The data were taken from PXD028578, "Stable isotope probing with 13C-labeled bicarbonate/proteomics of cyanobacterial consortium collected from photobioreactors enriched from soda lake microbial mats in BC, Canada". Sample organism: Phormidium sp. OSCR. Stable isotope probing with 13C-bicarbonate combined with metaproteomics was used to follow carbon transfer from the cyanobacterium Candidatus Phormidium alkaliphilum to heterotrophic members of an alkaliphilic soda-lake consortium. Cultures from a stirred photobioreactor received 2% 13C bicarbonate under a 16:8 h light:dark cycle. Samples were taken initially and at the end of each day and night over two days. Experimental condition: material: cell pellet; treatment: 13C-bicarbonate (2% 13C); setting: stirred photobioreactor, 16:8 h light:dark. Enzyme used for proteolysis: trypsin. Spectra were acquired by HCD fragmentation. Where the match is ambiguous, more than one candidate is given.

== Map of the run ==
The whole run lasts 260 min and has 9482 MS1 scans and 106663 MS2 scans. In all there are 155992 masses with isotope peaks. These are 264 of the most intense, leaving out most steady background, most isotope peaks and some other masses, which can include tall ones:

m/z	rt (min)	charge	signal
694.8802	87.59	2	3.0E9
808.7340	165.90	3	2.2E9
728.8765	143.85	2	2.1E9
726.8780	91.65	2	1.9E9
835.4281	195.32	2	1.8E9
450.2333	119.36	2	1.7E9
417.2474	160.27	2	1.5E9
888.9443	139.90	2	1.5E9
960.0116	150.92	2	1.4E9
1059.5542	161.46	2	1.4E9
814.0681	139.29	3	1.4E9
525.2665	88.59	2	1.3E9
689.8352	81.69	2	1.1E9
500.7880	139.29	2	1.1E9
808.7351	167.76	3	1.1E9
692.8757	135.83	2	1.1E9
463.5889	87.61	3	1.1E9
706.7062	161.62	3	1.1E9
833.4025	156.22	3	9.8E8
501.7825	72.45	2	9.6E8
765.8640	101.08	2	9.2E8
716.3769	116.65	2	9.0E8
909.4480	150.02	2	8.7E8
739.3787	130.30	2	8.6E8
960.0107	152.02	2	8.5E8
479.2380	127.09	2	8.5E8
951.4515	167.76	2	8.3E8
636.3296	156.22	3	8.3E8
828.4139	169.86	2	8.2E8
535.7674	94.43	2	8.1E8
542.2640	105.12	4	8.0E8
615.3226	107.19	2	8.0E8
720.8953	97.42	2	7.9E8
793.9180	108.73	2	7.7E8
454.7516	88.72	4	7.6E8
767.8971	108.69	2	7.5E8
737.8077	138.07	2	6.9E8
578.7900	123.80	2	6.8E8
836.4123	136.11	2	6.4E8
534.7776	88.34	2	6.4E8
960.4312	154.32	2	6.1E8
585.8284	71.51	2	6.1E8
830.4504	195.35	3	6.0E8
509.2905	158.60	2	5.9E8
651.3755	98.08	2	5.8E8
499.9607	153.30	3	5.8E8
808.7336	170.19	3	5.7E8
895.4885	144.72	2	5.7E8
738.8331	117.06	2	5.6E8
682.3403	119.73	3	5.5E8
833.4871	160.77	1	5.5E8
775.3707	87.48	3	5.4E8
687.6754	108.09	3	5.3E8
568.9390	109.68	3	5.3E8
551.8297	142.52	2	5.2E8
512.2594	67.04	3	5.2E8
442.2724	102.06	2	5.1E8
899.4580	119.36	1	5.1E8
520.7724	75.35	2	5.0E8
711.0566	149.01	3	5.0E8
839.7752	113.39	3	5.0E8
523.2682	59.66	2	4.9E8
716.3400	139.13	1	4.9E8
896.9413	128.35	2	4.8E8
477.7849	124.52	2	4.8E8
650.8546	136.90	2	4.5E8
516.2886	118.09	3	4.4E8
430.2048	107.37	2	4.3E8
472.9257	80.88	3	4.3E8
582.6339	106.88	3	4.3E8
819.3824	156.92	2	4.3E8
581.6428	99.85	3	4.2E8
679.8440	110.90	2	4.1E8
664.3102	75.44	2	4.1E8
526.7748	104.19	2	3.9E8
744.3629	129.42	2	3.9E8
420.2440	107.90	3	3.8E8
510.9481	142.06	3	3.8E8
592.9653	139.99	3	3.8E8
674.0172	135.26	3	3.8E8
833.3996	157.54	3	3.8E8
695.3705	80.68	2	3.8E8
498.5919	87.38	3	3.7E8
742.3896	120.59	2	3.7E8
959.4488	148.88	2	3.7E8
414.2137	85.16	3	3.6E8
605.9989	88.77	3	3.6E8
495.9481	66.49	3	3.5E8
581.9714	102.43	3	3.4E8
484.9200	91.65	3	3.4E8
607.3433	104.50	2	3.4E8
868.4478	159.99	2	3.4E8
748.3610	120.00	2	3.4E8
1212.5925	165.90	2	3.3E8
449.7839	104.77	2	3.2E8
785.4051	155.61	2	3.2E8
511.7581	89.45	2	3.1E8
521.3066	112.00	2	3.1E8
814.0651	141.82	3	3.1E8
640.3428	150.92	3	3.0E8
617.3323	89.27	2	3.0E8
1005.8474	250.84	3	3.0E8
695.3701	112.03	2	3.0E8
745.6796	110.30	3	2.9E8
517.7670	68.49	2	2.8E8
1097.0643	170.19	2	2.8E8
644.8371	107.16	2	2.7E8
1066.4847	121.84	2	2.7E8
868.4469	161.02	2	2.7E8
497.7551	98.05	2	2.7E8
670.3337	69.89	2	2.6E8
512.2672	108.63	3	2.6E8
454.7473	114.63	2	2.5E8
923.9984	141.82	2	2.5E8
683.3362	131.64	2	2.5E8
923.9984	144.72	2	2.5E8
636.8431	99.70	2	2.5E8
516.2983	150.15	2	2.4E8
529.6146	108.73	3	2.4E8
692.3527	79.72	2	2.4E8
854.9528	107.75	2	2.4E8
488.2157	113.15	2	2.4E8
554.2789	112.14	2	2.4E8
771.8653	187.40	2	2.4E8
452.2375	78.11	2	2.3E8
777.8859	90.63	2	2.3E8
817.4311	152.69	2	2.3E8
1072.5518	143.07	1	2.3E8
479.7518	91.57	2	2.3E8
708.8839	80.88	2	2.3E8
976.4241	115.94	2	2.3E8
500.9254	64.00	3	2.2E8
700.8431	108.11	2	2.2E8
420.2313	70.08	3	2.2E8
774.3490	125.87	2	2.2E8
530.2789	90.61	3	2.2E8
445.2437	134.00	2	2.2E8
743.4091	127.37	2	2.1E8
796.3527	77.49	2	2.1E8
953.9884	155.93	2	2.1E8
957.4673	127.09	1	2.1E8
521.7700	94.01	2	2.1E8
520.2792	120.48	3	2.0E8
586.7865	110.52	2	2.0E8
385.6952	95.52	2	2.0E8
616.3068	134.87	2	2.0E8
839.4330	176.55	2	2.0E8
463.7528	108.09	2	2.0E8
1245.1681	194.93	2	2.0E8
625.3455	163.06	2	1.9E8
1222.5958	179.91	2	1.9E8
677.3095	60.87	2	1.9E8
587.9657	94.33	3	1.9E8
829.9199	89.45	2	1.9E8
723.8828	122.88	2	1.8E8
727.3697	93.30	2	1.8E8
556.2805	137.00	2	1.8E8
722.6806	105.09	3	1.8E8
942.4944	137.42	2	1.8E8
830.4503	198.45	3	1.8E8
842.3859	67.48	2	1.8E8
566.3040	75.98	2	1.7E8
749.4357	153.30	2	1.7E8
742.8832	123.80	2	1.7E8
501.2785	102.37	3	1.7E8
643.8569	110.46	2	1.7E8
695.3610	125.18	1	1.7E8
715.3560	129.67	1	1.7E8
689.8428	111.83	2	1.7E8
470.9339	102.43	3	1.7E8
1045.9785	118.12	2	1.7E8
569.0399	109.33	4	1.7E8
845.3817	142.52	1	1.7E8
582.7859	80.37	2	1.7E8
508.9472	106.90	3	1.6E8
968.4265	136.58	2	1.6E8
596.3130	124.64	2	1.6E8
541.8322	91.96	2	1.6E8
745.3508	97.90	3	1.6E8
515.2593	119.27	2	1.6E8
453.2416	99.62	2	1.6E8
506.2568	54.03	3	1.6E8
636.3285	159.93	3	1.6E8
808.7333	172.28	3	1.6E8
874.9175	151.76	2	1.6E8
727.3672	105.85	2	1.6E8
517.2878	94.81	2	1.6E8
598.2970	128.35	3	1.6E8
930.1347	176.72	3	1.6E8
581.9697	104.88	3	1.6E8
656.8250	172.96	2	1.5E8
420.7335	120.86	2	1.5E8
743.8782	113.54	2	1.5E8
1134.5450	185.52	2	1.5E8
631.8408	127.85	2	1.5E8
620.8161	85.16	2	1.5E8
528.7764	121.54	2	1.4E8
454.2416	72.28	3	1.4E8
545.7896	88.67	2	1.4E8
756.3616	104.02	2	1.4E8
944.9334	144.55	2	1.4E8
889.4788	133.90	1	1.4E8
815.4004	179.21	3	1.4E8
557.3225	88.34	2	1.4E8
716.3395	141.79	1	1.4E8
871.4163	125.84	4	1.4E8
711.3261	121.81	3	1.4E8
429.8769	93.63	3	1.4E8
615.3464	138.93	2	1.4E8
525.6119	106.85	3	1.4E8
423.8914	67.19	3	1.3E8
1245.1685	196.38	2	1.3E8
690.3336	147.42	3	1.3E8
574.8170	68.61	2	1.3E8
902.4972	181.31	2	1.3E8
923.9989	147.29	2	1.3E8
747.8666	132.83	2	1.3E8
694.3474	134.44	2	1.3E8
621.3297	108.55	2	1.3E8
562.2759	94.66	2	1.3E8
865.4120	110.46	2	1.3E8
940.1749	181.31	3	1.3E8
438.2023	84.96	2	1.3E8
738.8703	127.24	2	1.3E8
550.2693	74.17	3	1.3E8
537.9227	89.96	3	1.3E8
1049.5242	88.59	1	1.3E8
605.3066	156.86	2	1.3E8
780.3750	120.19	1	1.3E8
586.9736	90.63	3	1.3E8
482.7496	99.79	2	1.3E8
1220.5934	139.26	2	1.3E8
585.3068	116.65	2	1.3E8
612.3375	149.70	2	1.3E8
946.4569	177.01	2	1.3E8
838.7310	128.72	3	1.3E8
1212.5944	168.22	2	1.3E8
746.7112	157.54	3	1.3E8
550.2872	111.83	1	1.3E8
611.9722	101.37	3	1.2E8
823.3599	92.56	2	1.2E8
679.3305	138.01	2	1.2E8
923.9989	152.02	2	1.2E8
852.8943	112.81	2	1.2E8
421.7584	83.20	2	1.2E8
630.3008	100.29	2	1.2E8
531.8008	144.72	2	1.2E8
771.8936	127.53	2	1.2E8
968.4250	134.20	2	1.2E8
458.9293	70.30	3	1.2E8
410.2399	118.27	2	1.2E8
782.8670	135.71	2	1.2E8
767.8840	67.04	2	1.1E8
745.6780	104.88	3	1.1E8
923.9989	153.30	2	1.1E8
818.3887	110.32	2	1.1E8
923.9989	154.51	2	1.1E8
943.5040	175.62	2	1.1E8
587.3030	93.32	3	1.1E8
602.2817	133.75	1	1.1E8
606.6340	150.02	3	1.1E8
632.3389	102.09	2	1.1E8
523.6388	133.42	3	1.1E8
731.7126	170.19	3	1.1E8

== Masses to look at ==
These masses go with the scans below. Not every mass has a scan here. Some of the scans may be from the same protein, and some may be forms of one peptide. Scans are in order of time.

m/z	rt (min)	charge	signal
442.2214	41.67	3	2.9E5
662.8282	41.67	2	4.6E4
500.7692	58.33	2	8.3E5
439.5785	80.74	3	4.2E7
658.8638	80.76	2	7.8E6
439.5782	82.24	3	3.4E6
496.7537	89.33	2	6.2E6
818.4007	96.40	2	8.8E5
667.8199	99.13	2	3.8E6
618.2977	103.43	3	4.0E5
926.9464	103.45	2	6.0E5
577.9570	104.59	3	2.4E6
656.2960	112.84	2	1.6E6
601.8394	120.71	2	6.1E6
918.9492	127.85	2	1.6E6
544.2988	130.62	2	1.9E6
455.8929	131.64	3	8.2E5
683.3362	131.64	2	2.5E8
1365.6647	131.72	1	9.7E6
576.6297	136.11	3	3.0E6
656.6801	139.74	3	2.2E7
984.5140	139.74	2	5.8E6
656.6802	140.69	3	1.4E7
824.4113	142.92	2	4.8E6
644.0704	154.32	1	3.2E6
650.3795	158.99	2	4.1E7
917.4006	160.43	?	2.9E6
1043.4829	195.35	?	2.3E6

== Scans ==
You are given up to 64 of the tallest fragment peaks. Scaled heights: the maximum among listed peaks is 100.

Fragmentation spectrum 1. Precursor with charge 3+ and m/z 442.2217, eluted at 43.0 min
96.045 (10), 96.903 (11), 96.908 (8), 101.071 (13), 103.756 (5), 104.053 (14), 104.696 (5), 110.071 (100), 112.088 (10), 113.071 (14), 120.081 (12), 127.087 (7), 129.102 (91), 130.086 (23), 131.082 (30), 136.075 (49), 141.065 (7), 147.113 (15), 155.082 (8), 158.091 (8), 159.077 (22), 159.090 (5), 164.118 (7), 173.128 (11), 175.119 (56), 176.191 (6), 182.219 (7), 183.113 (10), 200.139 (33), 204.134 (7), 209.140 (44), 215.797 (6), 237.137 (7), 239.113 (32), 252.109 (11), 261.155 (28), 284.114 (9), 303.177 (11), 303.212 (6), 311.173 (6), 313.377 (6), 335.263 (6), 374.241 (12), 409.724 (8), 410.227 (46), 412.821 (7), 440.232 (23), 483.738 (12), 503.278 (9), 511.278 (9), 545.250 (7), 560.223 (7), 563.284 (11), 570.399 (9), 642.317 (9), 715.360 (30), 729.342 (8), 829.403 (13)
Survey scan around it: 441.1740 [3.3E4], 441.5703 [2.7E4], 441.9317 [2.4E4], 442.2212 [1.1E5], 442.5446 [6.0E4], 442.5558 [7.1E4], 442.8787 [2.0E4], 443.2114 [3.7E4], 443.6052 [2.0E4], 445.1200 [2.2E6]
Annotated peaks:
147.113 y1 +K
204.134 y2 +G
261.155 y3 +G
131.082 y3^2
374.241 y4 +L
503.278 y5 +E
715.360 y7 +PD
829.403 y8 +N
483.738 y9^2 +H
159.077 b2 +GT
129.102 y1-H2O
130.086 y1-NH3
141.065 b2-H2O
110.071 immonium H
Candidates, best first:
1. GTVTHNPDELGGK	secure

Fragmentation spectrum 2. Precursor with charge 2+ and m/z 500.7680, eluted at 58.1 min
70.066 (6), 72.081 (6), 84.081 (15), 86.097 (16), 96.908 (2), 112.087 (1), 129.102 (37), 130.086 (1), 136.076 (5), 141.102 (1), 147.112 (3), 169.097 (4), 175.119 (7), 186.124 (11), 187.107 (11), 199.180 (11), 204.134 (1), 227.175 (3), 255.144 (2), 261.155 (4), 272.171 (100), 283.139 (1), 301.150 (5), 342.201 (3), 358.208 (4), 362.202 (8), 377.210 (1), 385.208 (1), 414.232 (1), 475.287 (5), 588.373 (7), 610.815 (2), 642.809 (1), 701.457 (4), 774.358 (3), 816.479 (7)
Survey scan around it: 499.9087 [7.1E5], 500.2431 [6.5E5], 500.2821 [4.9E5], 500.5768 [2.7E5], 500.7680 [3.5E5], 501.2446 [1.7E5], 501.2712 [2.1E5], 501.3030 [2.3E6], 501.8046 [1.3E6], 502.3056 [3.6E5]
Annotated peaks:
147.112 y1 +K
261.155 y2 +N
358.208 y3 +P
774.358 y7
227.175 b2 +LI
342.201 b3 +D
129.102 y1-H2O
130.086 y1-NH3
199.180 a2
70.066 immonium P
84.081 immonium K-NH3
86.097 immonium L/I
Candidates, best first:
1. LIDTEAPNK	secure

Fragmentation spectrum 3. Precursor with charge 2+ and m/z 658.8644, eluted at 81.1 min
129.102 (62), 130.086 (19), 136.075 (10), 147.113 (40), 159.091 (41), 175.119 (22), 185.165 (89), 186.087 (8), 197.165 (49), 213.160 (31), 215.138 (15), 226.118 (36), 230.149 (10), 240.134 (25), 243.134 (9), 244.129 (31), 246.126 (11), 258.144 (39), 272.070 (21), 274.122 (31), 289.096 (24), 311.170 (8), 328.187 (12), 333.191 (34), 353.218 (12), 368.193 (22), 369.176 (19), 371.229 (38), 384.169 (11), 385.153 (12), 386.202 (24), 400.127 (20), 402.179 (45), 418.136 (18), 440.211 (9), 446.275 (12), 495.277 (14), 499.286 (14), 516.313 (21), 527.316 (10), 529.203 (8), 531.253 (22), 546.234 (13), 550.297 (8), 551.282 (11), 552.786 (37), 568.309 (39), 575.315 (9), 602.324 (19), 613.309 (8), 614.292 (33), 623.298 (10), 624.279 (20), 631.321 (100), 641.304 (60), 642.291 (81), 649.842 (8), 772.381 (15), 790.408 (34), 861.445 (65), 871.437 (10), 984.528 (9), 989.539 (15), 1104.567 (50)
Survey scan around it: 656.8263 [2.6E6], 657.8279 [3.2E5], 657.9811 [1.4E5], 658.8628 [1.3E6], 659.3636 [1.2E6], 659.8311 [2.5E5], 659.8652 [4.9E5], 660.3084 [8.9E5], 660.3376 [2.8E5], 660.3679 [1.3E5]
Annotated peaks:
147.113 y1 +K
333.191 y2 +W
446.275 y3 +L
575.315 y4 +E
790.408 y6 +SQ
861.445 y7 +A
989.539 y8 +K
495.277 y8^2
1104.567 y9 +D
552.786 y9^2
602.324 y10^2 +V
213.160 b2 +IV
328.187 b3 +D
527.316 b5 +KA
984.528 b9
129.102 y1-H2O
130.086 y1-NH3
185.165 a2
159.091 immonium W
Candidates, best first:
1. IVDKASQELWK	secure

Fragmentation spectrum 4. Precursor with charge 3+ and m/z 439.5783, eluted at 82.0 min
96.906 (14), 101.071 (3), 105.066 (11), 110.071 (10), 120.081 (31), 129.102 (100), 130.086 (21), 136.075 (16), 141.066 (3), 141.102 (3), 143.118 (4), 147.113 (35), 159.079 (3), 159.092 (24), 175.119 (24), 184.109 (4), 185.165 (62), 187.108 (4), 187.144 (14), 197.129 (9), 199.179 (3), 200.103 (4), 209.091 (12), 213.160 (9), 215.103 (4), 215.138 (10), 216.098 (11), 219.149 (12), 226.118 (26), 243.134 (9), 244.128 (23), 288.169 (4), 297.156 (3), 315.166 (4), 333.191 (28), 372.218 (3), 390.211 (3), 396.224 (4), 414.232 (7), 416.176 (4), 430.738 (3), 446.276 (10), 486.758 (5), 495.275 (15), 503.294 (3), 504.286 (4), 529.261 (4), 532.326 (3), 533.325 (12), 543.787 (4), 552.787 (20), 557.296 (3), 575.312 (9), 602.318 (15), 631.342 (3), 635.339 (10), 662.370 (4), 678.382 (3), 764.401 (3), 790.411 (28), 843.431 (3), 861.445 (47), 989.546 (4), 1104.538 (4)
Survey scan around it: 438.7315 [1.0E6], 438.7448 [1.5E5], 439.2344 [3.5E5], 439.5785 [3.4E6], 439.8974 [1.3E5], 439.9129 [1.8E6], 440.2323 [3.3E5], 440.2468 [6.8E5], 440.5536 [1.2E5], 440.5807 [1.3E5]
Same neutral mass as scan 3, in a different charge state. The peaks in common include scan 3's y3, y4, y6, y7, y8, y8^2, y9^2 and y10^2.
Annotated peaks:
147.113 y1 +K
333.191 y2 +W
446.276 y3 +L
575.312 y4 +E
790.411 y6 +SQ
861.445 y7 +A
989.546 y8 +K
495.275 y8^2
552.787 y9^2 +D
602.318 y10^2 +V
213.160 b2 +IV
129.102 y1-H2O
130.086 y1-NH3
843.431 y7-H2O
486.758 y8-NH3^2
543.787 y9-H2O^2
185.165 a2
187.108 internal VD-CO
215.103 internal VD
215.138 internal EL-CO
216.098 internal SQ
243.134 internal EL
244.128 internal DK
315.166 internal DKA
414.232 internal VDKA
416.176 internal ASQE
101.071 immonium Q
159.092 immonium W
Candidates, best first:
1. IVDKASQELWK	secure

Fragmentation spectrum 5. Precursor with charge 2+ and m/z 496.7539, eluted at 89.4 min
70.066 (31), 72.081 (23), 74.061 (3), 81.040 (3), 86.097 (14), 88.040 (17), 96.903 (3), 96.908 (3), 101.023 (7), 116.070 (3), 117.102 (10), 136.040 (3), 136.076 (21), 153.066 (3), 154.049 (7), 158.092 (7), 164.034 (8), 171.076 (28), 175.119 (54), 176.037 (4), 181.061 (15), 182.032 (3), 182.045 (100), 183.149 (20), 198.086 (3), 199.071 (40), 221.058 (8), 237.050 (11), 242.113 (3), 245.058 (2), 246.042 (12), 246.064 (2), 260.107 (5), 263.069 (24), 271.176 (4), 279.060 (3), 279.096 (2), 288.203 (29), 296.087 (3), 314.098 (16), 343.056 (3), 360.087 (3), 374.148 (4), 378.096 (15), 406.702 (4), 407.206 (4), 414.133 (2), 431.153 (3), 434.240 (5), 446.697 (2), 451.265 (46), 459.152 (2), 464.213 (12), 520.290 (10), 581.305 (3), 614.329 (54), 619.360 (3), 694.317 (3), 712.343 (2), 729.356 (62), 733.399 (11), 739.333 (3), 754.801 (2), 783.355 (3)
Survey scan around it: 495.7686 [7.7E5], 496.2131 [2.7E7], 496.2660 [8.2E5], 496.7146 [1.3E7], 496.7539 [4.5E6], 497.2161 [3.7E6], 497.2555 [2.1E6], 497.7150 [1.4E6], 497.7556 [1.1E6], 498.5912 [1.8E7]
Annotated peaks:
175.119 y1 +R
407.206 y3 +TM
520.290 y4 +L
619.360 y5 +V
733.399 y6 +N
260.107 b2 +VC[+57.0215]
374.148 b3 +N
158.092 y1-NH3
72.081 immonium V
74.061 immonium T
86.097 immonium L/I
Candidates, best first:
1. VC[+57.0215]NVLTMR	secure
Another precursor seems to contribute: DM[+15.9949]DYYLR, 2+, precursor 496.21. Ions: b2 263.069, y2 288.203, b3 378.096, y3 451.265, y4 614.329, y5 729.356

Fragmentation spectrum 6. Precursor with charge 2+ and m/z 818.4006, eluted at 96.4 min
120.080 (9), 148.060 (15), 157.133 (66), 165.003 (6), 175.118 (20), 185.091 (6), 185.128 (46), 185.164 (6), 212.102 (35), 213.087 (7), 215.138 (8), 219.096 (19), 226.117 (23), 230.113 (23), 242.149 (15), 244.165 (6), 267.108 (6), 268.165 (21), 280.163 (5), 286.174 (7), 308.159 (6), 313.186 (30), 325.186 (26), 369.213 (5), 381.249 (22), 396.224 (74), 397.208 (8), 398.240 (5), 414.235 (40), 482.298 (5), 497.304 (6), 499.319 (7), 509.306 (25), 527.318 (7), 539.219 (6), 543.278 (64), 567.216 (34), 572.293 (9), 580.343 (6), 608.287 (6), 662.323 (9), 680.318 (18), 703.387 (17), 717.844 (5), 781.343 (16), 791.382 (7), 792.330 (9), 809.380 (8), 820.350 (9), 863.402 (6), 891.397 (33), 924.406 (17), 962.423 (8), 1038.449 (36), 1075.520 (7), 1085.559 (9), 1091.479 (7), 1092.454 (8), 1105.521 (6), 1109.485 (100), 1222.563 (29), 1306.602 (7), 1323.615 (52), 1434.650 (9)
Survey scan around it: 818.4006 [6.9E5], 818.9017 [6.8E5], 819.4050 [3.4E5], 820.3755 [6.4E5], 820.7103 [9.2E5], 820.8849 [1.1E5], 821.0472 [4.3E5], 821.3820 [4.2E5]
Annotated peaks:
148.060 y1 +E
219.096 y2 +A
543.278 y5 +PQV
809.380 y7 +EH
924.406 y8 +D
1038.449 y9 +N
1109.485 y10 +A
1222.563 y11 +L
1323.615 y12 +T
185.128 b2 +AL
313.186 b3 +Q
414.235 b4 +T
527.318 b5 +L
1091.479 y10-H2O
1092.454 y10-NH3
1306.602 y12-NH3
1434.650 y13-NH3
396.224 b4-H2O
397.208 b4-NH3
509.306 b5-H2O
580.343 b6-H2O
1075.520 b10-H2O
157.133 a2
212.102 internal QT-H2O
215.138 internal TL
226.117 internal PQ
230.113 internal QT
242.149 internal LQ
267.108 internal EH
268.165 internal TLA-H2O
286.174 internal TLA
325.186 internal PQV
Candidates, best first:
1. ALQTLANDEHPQVAE	secure

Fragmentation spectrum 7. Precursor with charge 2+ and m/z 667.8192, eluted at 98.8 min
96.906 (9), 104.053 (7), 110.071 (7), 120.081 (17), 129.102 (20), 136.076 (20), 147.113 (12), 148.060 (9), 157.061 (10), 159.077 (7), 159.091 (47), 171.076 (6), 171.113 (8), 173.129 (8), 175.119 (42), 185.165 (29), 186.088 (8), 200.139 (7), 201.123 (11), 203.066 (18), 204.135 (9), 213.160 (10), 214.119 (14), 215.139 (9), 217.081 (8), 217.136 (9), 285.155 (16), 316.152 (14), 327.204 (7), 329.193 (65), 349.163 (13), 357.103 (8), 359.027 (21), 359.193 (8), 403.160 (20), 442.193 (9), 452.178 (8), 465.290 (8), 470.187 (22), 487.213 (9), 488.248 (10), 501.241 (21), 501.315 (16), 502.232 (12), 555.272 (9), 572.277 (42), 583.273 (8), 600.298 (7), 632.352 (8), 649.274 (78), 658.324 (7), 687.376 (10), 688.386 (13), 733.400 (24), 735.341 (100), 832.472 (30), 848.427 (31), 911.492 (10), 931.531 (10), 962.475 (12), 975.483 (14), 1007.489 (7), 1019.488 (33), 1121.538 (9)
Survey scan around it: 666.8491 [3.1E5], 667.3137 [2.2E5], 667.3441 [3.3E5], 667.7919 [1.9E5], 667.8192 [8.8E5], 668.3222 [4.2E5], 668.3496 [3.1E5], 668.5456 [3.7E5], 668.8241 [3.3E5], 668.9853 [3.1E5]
Annotated peaks:
175.119 y1 +R
329.193 y3 +GP
501.241 y5 +GD
572.277 y6 +A
735.341 y7 +Y
848.427 y8 +I
962.475 y9 +N
1019.488 y10 +G
203.066 b2 +SD
316.152 b3 +L
487.213 b5 +GN
600.298 b6 +I
470.187 b5-NH3
583.273 b6-NH3
171.113 internal LG
285.155 internal LGN
136.076 immonium Y
Candidates, best first:
1. SDLGNIYAGDGPR	secure

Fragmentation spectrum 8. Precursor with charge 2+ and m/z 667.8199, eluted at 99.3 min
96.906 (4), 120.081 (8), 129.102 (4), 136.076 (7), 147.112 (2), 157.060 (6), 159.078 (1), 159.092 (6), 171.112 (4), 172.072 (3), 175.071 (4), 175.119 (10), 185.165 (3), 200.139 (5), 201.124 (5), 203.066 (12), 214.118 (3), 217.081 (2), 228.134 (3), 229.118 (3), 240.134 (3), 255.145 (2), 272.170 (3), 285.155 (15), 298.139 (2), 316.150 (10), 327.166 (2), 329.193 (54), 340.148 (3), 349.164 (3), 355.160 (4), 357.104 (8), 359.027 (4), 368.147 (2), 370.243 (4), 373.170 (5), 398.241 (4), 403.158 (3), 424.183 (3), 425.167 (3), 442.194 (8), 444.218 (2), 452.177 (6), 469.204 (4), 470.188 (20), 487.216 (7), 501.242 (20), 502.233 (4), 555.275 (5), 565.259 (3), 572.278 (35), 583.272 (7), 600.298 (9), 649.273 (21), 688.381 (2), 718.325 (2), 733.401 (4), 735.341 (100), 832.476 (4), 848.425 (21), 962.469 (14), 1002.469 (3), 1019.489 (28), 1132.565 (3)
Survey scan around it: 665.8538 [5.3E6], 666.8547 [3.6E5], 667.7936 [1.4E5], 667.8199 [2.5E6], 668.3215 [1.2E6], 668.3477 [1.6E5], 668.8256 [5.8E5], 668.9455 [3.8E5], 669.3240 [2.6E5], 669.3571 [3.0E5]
Same precursor as scan 7. The peaks in common include scan 7's y1, y3, y5, y6, y7, y8, y9 and y10.
Annotated peaks:
175.119 y1 +R
272.170 y2 +P
329.193 y3 +G
444.218 y4 +D
501.242 y5 +G
572.278 y6 +A
735.341 y7 +Y
848.425 y8 +I
962.469 y9 +N
1019.489 y10 +G
1132.565 y11 +L
203.066 b2 +SD
316.150 b3 +L
373.170 b4 +G
487.216 b5 +N
600.298 b6 +I
255.145 y2-NH3
1002.469 y10-NH3
298.139 b3-H2O
355.160 b4-H2O
469.204 b5-H2O
470.188 b5-NH3
583.272 b6-NH3
175.071 a2
171.112 internal LG
172.072 internal GN
200.139 internal NI-CO
201.124 internal DL-CO
228.134 internal NI
229.118 internal DL
285.155 internal LGN
398.241 internal LGNI
136.076 immonium Y
Candidates, best first:
1. SDLGNIYAGDGPR	secure

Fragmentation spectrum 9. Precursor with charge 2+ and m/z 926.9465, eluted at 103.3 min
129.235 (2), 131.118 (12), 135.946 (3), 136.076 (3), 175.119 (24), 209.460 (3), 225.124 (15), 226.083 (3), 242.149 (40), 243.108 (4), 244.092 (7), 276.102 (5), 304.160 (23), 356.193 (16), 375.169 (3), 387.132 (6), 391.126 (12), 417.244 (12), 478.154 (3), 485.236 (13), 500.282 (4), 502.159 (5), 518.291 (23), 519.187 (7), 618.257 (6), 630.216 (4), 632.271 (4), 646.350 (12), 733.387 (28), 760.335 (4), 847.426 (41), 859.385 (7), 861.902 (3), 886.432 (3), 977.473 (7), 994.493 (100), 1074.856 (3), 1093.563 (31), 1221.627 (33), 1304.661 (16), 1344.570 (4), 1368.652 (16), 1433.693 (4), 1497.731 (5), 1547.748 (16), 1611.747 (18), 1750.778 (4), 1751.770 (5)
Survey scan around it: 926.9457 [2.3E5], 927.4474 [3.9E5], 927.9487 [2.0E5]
Annotated peaks:
175.119 y1 +R
304.160 y2 +E
417.244 y3 +L
518.291 y4 +T
646.350 y5 +Q
733.387 y6 +S
847.426 y7 +N
994.493 y8 +F
1093.563 y9 +V
1221.627 y10 +Q
1368.652 y11 +M[+15.9949]
1611.747 y13 +NE
242.149 b2 +IQ
356.193 b3 +N
485.236 b4 +E
632.271 b5 +M[+15.9949]
760.335 b6 +Q
500.282 y4-H2O
977.473 y8-NH3
1304.661 y11-CH4SO
1433.693 y12-CH4SO
1547.748 y13-CH4SO
861.902 y14-NH3^2
225.124 b2-NH3
226.083 internal NE-H2O
243.108 internal QN
244.092 internal NE
276.102 internal M[+15.9949]Q
375.169 internal M[+15.9949]QV
391.126 internal NEM[+15.9949]
519.187 internal QNEM[+15.9949]
Candidates, best first:
1. IQNEM[+15.9949]QVFNSQTLER	secure

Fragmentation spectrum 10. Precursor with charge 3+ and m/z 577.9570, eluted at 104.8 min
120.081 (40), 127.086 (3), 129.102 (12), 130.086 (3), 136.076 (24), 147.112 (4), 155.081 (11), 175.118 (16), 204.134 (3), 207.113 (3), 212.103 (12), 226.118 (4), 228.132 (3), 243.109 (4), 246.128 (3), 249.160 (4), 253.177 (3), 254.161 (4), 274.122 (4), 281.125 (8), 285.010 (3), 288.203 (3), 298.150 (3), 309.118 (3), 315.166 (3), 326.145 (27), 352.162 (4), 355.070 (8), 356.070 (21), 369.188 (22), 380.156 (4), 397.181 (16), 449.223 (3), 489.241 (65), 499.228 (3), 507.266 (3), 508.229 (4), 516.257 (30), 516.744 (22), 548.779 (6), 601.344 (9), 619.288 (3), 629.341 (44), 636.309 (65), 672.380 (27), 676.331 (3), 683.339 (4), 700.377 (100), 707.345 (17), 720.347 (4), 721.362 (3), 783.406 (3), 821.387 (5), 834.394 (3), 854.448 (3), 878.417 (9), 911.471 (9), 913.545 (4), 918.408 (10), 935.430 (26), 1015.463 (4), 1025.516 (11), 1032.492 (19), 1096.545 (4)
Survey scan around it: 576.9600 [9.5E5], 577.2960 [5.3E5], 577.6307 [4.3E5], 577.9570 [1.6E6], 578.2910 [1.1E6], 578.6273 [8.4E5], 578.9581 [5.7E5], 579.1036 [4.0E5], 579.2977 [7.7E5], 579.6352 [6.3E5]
Annotated peaks:
489.241 y4
636.309 y5 +F
707.345 y6 +A
821.387 y7 +N
878.417 y8 +G
935.430 y9 +G
1032.492 y10 +P
516.744 y10^2
254.161 b2 +RP
369.188 b3 +D
516.257 b4 +F
629.341 b5 +I
700.377 b6 +A
854.448 b8 +PG
911.471 b9 +G
1025.516 b10 +N
1096.545 b11 +A
548.779 b11^2
619.288 y5-NH3
918.408 y9-NH3
1015.463 y10-NH3
508.229 y10-NH3^2
352.162 b3-NH3
499.228 b4-NH3
601.344 a5
672.380 a6
127.086 internal PG-CO
155.081 internal PG
212.103 internal PGG
226.118 internal APG
243.109 internal GNA
326.145 internal PGGN
397.181 internal PGGNA
120.081 immonium F
Candidates, best first:
1. RPDFIAPGGNAFGQRE	secure

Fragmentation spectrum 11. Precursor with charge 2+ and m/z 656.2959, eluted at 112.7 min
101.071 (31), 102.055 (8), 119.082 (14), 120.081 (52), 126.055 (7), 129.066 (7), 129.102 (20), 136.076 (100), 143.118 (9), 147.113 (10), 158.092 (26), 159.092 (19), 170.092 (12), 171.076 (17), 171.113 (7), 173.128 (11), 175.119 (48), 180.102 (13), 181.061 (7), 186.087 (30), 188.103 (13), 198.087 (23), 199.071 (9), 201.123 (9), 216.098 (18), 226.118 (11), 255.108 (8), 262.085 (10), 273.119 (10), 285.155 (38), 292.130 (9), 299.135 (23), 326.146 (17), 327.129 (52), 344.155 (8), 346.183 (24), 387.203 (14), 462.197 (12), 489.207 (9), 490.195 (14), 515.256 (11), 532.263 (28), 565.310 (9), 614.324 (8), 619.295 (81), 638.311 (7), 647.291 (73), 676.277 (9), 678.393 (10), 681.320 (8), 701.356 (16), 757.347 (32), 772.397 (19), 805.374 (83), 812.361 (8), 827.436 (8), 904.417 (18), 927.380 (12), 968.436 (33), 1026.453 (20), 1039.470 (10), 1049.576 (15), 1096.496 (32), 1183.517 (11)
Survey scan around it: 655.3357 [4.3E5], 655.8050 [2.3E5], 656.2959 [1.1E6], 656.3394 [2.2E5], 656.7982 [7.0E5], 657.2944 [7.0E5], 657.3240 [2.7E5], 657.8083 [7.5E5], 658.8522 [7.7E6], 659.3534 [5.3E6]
Annotated peaks:
175.119 y1 +R
346.183 y3 +GN
532.263 y4 +W
619.295 y5 +S
805.374 y6 +W
968.436 y7 +Y
1039.470 y8 +A
1096.496 y9 +G
1183.517 y10 +S
216.098 b2 +QS
273.119 b3 +G
344.155 b4 +A
158.092 y1-NH3
198.087 b2-H2O
199.071 b2-NH3
255.108 b3-H2O
326.146 b4-H2O
327.129 b4-NH3
489.207 b5-H2O
490.195 b5-NH3
676.277 b6-NH3
101.071 a1
188.103 a2
647.291 p-H2O^2
129.066 internal GA
292.130 internal GAY
136.076 immonium Y
159.092 immonium W
Candidates, best first:
1. QSGAYWSWGNR	secure

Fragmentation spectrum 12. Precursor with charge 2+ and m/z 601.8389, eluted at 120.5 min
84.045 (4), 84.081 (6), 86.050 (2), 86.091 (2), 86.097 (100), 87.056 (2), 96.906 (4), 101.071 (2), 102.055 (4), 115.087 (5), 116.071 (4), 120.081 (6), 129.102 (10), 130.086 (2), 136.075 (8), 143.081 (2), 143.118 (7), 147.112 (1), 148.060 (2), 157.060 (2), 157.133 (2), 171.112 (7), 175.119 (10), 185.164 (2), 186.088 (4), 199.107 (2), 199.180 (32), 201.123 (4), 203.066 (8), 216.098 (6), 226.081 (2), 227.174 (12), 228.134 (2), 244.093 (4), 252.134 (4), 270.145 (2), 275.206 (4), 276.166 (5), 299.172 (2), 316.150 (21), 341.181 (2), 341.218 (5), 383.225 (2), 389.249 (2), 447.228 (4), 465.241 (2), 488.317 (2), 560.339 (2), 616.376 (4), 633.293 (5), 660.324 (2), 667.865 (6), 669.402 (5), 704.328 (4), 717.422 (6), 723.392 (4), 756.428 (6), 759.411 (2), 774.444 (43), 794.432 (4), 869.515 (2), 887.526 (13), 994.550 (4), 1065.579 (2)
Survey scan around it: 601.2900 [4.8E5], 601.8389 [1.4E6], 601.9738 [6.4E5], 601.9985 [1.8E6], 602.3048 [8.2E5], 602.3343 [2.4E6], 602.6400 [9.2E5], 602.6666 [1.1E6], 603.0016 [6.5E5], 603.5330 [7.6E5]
Annotated peaks:
175.119 y1 +R
276.166 y2 +T
389.249 y3 +I
488.317 y4 +V
616.376 y5 +Q
717.422 y6 +T
774.444 y7 +G
887.526 y8 +L
203.066 b2 +SD
316.150 b3 +L
756.428 y7-H2O
869.515 y8-H2O
143.118 internal LG-CO
171.112 internal LG
228.134 internal QV
84.045 immonium Q-NH3
86.097 immonium L/I
101.071 immonium Q
Candidates, best first:
1. SDLLGTQVITR	probable
Another precursor seems to contribute: IINEPTAASLAYGLDKK, 3+, precursor 602.00. Ions: y1 147.112, b2 227.174, y2 275.206, b3 341.218, y5 560.339, y7 794.432, y9 994.550

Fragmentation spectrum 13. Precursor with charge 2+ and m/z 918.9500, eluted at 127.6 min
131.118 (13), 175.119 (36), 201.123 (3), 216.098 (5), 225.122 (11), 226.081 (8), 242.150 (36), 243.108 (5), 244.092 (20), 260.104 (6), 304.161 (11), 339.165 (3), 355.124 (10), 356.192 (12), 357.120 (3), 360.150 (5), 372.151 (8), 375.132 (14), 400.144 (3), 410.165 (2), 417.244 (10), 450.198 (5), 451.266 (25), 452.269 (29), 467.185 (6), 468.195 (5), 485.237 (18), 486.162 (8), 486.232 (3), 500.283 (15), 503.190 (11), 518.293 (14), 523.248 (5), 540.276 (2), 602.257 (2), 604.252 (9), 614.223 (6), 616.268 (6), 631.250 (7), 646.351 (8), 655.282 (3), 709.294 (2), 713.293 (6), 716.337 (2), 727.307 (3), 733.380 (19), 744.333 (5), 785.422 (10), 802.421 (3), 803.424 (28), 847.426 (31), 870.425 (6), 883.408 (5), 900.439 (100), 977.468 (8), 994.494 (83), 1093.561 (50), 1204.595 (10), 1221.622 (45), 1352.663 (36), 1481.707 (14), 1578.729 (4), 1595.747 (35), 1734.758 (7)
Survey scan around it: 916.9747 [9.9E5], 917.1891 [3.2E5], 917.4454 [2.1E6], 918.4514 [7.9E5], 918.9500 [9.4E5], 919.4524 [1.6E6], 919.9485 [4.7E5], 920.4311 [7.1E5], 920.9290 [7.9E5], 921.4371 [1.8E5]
Compared with scan 9, the neutral mass is about 15.99 Da lighter. Recurring here: that scan's y3, y4, y5, y6, y7, y8, y9 and y10. Shifted by that mass: scan 9's b6 to 744.333, y11 to 1352.663, y13 to 1595.747.
Annotated peaks:
175.119 y1 +R
304.161 y2 +E
417.244 y3 +L
518.293 y4 +T
646.351 y5 +Q
733.380 y6 +S
847.426 y7 +N
994.494 y8 +F
1093.561 y9 +V
1221.622 y10 +Q
1352.663 y11 +M
1481.707 y12 +E
1595.747 y13 +N
242.150 b2 +IQ
356.192 b3 +N
485.237 b4 +E
744.333 b6 +MQ
500.283 y4-H2O
977.468 y8-NH3
1204.595 y10-NH3
1578.729 y13-NH3
225.122 b2-NH3
339.165 b3-NH3
727.307 b6-NH3
716.337 a6
216.098 internal SQ
226.081 internal NE-H2O
243.108 internal QN
244.092 internal NE
260.104 internal MQ
357.120 internal NEM-H2O
372.151 internal QNE
375.132 internal NEM
503.190 internal QNEM
Candidates, best first:
1. IQNEMQVFNSQTLER	secure

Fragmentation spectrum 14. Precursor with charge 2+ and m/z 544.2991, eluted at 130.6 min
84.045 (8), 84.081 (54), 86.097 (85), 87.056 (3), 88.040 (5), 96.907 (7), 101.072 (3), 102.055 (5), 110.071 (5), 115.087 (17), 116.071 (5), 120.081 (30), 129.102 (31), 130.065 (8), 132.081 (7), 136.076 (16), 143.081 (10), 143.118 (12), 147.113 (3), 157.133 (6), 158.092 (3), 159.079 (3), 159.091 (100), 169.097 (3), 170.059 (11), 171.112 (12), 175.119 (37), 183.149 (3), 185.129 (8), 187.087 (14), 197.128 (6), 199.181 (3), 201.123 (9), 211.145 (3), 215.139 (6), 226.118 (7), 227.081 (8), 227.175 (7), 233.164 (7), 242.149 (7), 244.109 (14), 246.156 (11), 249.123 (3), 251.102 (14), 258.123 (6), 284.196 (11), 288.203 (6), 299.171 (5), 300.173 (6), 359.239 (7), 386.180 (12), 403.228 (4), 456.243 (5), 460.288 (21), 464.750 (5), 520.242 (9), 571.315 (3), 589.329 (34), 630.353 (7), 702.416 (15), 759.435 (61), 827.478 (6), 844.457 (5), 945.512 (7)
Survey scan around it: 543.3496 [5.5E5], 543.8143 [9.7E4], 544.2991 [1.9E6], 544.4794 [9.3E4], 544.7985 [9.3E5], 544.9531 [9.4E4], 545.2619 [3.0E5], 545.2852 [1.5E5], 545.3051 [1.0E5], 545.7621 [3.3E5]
Annotated peaks:
175.119 y1 +R
246.156 y2 +A
359.239 y3 +L
460.288 y4 +T
589.329 y5 +E
702.416 y6 +I
759.435 y7 +G
945.512 y8 +W
143.081 b2 +AA
386.180 b4 +WG
158.092 y1-NH3
571.315 y5-H2O
464.750 y8-NH3^2
115.087 a2
143.118 internal GI-CO
157.133 internal LA-CO
171.112 internal GI
185.129 internal LA
197.128 internal TL-H2O
215.139 internal TL
244.109 internal WG
258.123 internal AW
84.045 immonium E-H2O
86.097 immonium L/I
102.055 immonium E
159.091 immonium W
Candidates, best first:
1. AAWGIETLAR	secure

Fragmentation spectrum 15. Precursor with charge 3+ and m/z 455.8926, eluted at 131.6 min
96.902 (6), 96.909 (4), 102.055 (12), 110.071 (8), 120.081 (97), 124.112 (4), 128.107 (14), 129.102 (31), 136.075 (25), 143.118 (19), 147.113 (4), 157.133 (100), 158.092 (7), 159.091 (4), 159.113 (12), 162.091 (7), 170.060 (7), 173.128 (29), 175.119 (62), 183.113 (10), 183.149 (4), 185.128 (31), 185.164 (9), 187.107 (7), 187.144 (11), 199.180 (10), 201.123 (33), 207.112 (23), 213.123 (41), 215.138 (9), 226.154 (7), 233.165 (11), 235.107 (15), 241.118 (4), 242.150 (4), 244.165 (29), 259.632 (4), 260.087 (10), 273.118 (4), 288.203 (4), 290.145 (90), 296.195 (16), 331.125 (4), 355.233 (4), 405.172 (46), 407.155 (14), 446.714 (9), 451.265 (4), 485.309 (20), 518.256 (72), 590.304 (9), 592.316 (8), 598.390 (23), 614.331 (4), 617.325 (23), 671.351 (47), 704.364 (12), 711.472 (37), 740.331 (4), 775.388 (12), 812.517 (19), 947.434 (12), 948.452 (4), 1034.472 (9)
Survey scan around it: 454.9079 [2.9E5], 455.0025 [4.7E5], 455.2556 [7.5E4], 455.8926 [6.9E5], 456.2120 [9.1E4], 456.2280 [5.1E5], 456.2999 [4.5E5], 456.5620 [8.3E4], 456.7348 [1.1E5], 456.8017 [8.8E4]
Annotated peaks:
175.119 y1 +R
290.145 y2 +D
405.172 y3 +D
518.256 y4 +L
259.632 y4^2
617.325 y5 +V
775.388 y7 +AS
947.434 y9 +GD
1034.472 y10 +S
185.128 b2 +AI
158.092 y1-NH3
273.118 y2-NH3
157.133 a2
159.113 internal SV-CO
187.107 internal SV
207.112 internal FS-CO
235.107 internal FS
260.087 internal SGD
331.125 internal SGDA
407.155 internal FSGD
120.081 immonium F
Candidates, best first:
1. AIFSGDASVLDDR	secure

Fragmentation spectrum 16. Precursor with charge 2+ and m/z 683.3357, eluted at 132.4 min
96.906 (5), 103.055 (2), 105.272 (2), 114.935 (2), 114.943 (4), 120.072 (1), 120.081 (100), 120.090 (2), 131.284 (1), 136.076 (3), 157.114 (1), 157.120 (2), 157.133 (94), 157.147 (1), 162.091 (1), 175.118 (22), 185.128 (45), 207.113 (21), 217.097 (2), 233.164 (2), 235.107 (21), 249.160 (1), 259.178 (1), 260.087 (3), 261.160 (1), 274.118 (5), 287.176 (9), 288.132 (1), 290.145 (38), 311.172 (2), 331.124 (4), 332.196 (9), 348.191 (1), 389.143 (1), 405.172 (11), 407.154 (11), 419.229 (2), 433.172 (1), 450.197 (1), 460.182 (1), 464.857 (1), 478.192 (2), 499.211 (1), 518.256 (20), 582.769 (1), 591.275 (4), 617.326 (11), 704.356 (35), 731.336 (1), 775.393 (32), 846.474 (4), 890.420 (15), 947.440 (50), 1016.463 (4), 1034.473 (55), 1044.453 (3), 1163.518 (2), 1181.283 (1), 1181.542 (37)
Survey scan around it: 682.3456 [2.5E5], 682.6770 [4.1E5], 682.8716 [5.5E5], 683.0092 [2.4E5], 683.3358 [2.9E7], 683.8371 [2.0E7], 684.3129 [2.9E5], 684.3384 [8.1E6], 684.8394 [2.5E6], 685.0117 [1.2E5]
Same neutral mass as scan 15, in a different charge state. Shared peaks include scan 15's y1, y2, y3, y4, y5, y7, y9 and y10.
Annotated peaks:
175.118 y1 +R
290.145 y2 +D
405.172 y3 +D
518.256 y4 +L
617.326 y5 +V
704.356 y6 +S
775.393 y7 +A
890.420 y8 +D
947.440 y9 +G
1034.473 y10 +S
1181.542 y11 +F
185.128 b2 +AI
332.196 b3 +F
419.229 b4 +S
591.275 b6 +GD
1016.463 y10-H2O
731.336 b8-H2O
157.133 a2
207.113 internal FS-CO
217.097 internal FS-H2O
233.164 internal IF-CO
235.107 internal FS
260.087 internal SGD
261.160 internal IF
331.124 internal SGDA
348.191 internal IFS
407.154 internal FSGD
120.081 immonium F
Candidates, best first:
1. AIFSGDASVLDDR	secure

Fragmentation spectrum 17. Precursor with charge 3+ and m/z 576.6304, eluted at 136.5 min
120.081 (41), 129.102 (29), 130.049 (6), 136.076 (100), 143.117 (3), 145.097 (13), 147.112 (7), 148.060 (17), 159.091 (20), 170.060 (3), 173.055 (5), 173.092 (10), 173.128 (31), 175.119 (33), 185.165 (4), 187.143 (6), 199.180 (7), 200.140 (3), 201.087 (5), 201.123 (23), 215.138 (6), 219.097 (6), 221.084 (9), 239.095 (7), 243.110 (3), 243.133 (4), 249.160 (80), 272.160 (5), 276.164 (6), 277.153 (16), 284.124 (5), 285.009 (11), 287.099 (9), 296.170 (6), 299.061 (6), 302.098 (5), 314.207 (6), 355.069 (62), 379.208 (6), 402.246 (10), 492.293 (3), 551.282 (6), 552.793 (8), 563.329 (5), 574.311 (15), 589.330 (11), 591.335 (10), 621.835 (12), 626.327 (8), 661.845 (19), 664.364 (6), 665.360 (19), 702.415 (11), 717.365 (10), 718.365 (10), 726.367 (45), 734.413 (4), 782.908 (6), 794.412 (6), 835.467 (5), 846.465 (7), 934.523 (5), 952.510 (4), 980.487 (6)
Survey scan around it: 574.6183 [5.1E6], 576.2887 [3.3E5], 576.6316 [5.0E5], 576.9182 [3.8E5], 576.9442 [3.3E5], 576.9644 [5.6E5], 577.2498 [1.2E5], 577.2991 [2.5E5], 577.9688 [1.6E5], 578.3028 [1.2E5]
Annotated peaks:
175.119 y1 +R
591.335 y4 +PYR
296.170 y4^2
402.246 y6^2 +IV
552.793 y9^2 +GED
626.327 y10^2 +F
661.845 y11^2 +A
726.367 y12^2 +E
782.908 y13^2 +I
277.153 b2 +YI
574.311 y4-NH3
717.365 y12-H2O^2
249.160 a2
173.092 internal EA-CO
201.087 internal EA
215.138 internal IE-CO
243.133 internal IE
302.098 internal GED
120.081 immonium F
136.076 immonium Y
Candidates, best first:
1. YIEAFGEDIVPYRR	secure

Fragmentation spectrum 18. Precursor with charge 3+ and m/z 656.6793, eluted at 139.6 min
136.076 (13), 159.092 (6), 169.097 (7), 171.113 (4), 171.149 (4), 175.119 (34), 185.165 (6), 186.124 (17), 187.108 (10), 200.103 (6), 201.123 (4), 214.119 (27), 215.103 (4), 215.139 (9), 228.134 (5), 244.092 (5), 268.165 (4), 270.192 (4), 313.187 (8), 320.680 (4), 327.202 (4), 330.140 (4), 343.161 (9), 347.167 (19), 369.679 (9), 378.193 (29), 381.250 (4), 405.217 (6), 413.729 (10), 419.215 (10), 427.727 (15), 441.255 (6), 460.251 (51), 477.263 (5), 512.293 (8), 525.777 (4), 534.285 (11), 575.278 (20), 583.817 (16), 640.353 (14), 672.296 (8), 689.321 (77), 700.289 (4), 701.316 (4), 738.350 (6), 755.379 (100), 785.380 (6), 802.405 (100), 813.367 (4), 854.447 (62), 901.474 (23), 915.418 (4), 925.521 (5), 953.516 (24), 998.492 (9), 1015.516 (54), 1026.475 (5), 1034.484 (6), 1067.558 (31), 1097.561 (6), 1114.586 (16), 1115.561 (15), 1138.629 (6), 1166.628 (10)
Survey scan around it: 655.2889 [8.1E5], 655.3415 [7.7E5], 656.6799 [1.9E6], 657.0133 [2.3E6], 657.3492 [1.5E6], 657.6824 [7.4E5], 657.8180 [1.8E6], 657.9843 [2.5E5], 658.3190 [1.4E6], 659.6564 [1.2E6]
Annotated peaks:
175.119 y1 +R
347.167 y3 +GD
460.251 y4 +I
575.278 y5 +D
689.321 y6 +N
802.405 y7 +I
901.474 y8 +V
1015.516 y9 +N
1114.586 y10 +V
270.192 b2 +LR
441.255 b4 +GN
512.293 b5 +A
640.353 b6 +Q
320.680 b6^2
755.379 b7 +D
378.193 b7^2
854.447 b8 +V
427.727 b8^2
953.516 b9 +V
477.263 b9^2
1067.558 b10 +N
534.285 b10^2
1166.628 b11 +V
583.817 b11^2
330.140 y3-NH3
672.296 y6-NH3
785.380 y7-NH3
998.492 y9-NH3
1097.561 y10-NH3
738.350 b7-NH3
369.679 b7-NH3^2
419.215 b8-NH3^2
925.521 a9
1138.629 a11
171.113 internal IG
186.124 internal VN-CO
187.108 internal DV-CO
200.103 internal AQ
214.119 internal VN
215.103 internal DV
228.134 internal IN
244.092 internal QD
313.187 internal VVN
327.202 internal NVI
343.161 internal QDV
Candidates, best first:
1. LRGNAQDVVNVINDIGDR	secure

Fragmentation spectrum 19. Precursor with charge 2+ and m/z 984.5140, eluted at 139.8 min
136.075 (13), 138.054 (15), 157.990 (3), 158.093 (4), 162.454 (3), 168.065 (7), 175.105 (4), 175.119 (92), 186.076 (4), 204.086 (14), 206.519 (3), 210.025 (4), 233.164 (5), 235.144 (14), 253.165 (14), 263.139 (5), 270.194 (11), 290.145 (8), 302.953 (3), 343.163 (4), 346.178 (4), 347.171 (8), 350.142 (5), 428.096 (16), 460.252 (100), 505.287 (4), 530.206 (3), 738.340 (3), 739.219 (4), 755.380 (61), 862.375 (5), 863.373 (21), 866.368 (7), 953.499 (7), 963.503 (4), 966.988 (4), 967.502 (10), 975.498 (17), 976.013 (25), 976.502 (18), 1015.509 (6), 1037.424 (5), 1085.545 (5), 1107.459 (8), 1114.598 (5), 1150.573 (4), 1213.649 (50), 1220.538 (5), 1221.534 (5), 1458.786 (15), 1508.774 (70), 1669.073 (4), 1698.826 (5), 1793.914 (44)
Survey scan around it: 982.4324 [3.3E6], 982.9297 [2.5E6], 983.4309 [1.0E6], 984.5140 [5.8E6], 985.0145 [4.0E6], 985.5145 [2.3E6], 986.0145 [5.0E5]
Same neutral mass as scan 18, at another charge and at about the same time. Recurring here: that scan's b2, b7, b9, y1, y3, y4, y9 and y10.
Annotated peaks:
175.119 y1 +R
290.145 y2 +D
347.171 y3 +G
460.252 y4 +I
1015.509 y9
1114.598 y10 +V
1213.649 y11 +V
1698.826 y16
270.194 b2 +LR
755.380 b7
953.499 b9 +VV
1508.774 b14
1793.914 b17 +IGD
158.093 y1-NH3
253.165 b2-NH3
738.340 b7-NH3
975.498 p-H2O^2
976.013 p-NH3^2
343.163 internal QDV
Candidates, best first:
1. LRGNAQDVVNVINDIGDR	probable

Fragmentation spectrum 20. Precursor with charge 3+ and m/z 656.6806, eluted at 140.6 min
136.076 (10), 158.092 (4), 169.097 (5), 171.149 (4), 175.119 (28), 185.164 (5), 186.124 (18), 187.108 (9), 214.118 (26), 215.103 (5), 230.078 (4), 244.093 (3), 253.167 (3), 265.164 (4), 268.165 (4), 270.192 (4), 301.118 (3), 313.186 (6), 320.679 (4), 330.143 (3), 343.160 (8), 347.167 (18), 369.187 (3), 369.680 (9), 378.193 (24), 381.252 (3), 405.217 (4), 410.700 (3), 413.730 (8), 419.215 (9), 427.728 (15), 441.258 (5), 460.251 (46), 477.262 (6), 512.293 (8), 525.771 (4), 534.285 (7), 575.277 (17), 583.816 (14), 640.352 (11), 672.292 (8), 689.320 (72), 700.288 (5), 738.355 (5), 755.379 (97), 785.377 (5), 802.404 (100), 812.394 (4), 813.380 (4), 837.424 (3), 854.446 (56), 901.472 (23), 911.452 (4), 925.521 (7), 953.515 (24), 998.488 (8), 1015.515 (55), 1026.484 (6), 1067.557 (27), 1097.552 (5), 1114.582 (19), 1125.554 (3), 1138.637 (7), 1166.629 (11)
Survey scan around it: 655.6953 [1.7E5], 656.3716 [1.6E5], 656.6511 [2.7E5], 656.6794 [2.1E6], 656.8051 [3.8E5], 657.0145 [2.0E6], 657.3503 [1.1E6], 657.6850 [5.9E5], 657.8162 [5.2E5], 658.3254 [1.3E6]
The same precursor as scan 18. Recurring here: that scan's y3, y4, y5, y6, y7, y8, y9 and y10.
Annotated peaks:
175.119 y1 +R
347.167 y3 +GD
460.251 y4 +I
575.277 y5 +D
689.320 y6 +N
802.404 y7 +I
901.472 y8 +V
1015.515 y9 +N
1114.582 y10 +V
270.192 b2 +LR
441.258 b4 +GN
512.293 b5 +A
640.352 b6 +Q
320.679 b6^2
755.379 b7 +D
378.193 b7^2
854.446 b8 +V
427.728 b8^2
953.515 b9 +V
477.262 b9^2
1067.557 b10 +N
534.285 b10^2
1166.629 b11 +V
583.816 b11^2
158.092 y1-NH3
330.143 y3-NH3
672.292 y6-NH3
785.377 y7-NH3
998.488 y9-NH3
1097.552 y10-NH3
253.167 b2-NH3
738.355 b7-NH3
369.187 b7-H2O^2
369.680 b7-NH3^2
837.424 b8-NH3
419.215 b8-NH3^2
525.771 b10-NH3^2
925.521 a9
1138.637 a11
186.124 internal VN-CO
187.108 internal DV-CO
214.118 internal VN
215.103 internal DV
230.078 internal ND
244.093 internal QD
313.186 internal VVN
343.160 internal QDV
Candidates, best first:
1. LRGNAQDVVNVINDIGDR	secure

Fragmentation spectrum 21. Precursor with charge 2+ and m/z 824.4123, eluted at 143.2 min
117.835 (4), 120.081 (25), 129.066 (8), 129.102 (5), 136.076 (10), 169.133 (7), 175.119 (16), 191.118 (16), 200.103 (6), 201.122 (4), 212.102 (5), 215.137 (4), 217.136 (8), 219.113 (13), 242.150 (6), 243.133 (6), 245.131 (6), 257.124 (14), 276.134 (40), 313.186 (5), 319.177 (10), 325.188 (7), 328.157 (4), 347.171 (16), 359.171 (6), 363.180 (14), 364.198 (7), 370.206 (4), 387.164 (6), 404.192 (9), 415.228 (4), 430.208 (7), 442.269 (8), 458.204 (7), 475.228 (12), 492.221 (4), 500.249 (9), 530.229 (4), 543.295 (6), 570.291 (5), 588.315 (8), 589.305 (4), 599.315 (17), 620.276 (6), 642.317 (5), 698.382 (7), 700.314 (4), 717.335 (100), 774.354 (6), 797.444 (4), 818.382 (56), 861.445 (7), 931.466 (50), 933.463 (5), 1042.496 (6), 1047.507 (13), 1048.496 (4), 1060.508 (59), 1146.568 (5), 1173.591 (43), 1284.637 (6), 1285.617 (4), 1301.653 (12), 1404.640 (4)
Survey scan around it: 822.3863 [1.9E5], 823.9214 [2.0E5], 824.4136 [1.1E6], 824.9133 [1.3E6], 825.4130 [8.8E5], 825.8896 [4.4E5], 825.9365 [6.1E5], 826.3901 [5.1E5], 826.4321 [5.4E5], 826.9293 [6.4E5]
Annotated peaks:
175.119 y1 +R
363.180 y3 +GM
492.221 y4 +E
620.276 y6 +GA
717.335 y7 +P
818.382 y8 +T
931.466 y9 +L
1060.508 y10 +E
1173.591 y11 +L
1301.653 y12 +Q
219.113 b2 +AF
276.134 b3 +G
347.171 b4 +A
475.228 b5 +Q
588.315 b6 +L
700.314 y7-NH3
1042.496 y10-H2O
458.204 b5-NH3
191.118 a2
319.177 a4
129.066 internal GA
200.103 internal AQ
215.137 internal LT
242.150 internal QL
243.133 internal LE
257.124 internal GAQ
313.186 internal AQL
370.206 internal GAQL
404.192 internal FGAQ
120.081 immonium F
Candidates, best first:
1. AFGAQLELTPGAEGMR	secure

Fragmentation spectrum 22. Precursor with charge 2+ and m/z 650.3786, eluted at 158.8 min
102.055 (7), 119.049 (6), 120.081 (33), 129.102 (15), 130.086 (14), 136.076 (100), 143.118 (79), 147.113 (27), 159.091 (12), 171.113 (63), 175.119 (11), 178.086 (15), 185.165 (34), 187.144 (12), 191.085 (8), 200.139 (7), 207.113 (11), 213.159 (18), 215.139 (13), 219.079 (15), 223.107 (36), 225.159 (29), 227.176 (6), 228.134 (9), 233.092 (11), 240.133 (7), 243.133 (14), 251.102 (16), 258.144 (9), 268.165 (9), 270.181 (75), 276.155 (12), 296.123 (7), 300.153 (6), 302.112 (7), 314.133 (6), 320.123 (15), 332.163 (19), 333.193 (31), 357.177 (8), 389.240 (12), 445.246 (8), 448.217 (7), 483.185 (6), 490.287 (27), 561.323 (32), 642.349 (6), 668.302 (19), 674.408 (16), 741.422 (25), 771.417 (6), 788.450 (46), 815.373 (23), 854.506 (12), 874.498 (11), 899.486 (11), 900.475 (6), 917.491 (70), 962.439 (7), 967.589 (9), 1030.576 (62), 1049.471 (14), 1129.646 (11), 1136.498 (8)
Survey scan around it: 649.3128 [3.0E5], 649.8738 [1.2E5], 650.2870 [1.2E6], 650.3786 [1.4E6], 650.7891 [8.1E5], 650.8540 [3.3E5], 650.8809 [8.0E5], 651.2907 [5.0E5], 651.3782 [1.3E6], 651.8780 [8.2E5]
Annotated peaks:
147.113 y1 +K
276.155 y2 +E
389.240 y3 +L
490.287 y4 +T
561.323 y5 +A
674.408 y6 +L
788.450 y7 +N
917.491 y8 +E
1030.576 y9 +L
1129.646 y10 +V
171.113 b2 +GL
270.181 b3 +V
129.102 y1-H2O
130.086 y1-NH3
258.144 y2-H2O
771.417 y7-NH3
899.486 y8-H2O
143.118 a2
185.165 internal LV-CO
187.144 internal TL-CO
200.139 internal NL-CO
213.159 internal LV
215.139 internal TL
228.134 internal NL
243.133 internal LE
357.177 internal LEN
102.055 immonium E
Candidates, best first:
1. GLVLENLATLEK	secure

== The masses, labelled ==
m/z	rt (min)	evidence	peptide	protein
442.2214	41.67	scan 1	GTVTHNPDELGGK	Protochlorophyllide reductase (K9VQH4)
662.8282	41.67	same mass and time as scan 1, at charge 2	GTVTHNPDELGGK	Protochlorophyllide reductase (K9VQH4)
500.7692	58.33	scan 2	LIDTEAPNK	-
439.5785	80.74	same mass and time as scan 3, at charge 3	IVDKASQELWK	-
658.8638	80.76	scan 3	IVDKASQELWK	-
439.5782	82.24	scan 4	IVDKASQELWK	-
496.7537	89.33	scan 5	VC[+57.0215]NVLTMR	Protochlorophyllide reductase (K9VQH4)
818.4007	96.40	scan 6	ALQTLANDEHPQVAE	-
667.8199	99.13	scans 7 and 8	SDLGNIYAGDGPR	-
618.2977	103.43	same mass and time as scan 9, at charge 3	IQNEM[+15.9949]QVFNSQTLER	-
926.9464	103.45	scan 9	IQNEM[+15.9949]QVFNSQTLER	-
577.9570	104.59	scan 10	RPDFIAPGGNAFGQRE	-
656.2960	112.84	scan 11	QSGAYWSWGNR	Protochlorophyllide reductase (K9VQH4)
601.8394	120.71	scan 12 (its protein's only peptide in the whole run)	SDLLGTQVITR	PRC-barrel domain protein (K9VAP5) (rests on one peptide)
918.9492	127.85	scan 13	IQNEMQVFNSQTLER	-
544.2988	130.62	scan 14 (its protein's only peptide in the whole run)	AAWGIETLAR	Precorrin-8X methylmutase (K9VNY6) (rests on one peptide)
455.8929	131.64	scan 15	AIFSGDASVLDDR	-
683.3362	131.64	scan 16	AIFSGDASVLDDR	-
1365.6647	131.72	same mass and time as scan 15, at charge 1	AIFSGDASVLDDR	-
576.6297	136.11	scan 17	YIEAFGEDIVPYRR	-
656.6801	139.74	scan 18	LRGNAQDVVNVINDIGDR	-
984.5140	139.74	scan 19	LRGNAQDVVNVINDIGDR	-
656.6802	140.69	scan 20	LRGNAQDVVNVINDIGDR	-
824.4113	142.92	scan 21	AFGAQLELTPGAEGMR	-
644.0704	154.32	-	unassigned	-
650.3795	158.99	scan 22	GLVLENLATLEK	-
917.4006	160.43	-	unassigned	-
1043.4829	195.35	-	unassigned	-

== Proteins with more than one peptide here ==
- Scans 1, 5 and 11: 3 peptides of Protochlorophyllide reductase (Osc7112_5520, K9VQH4, Phormidium nigroviride). These scans cover residues 144-156, 196-203 and 274-284 of its 335 residues.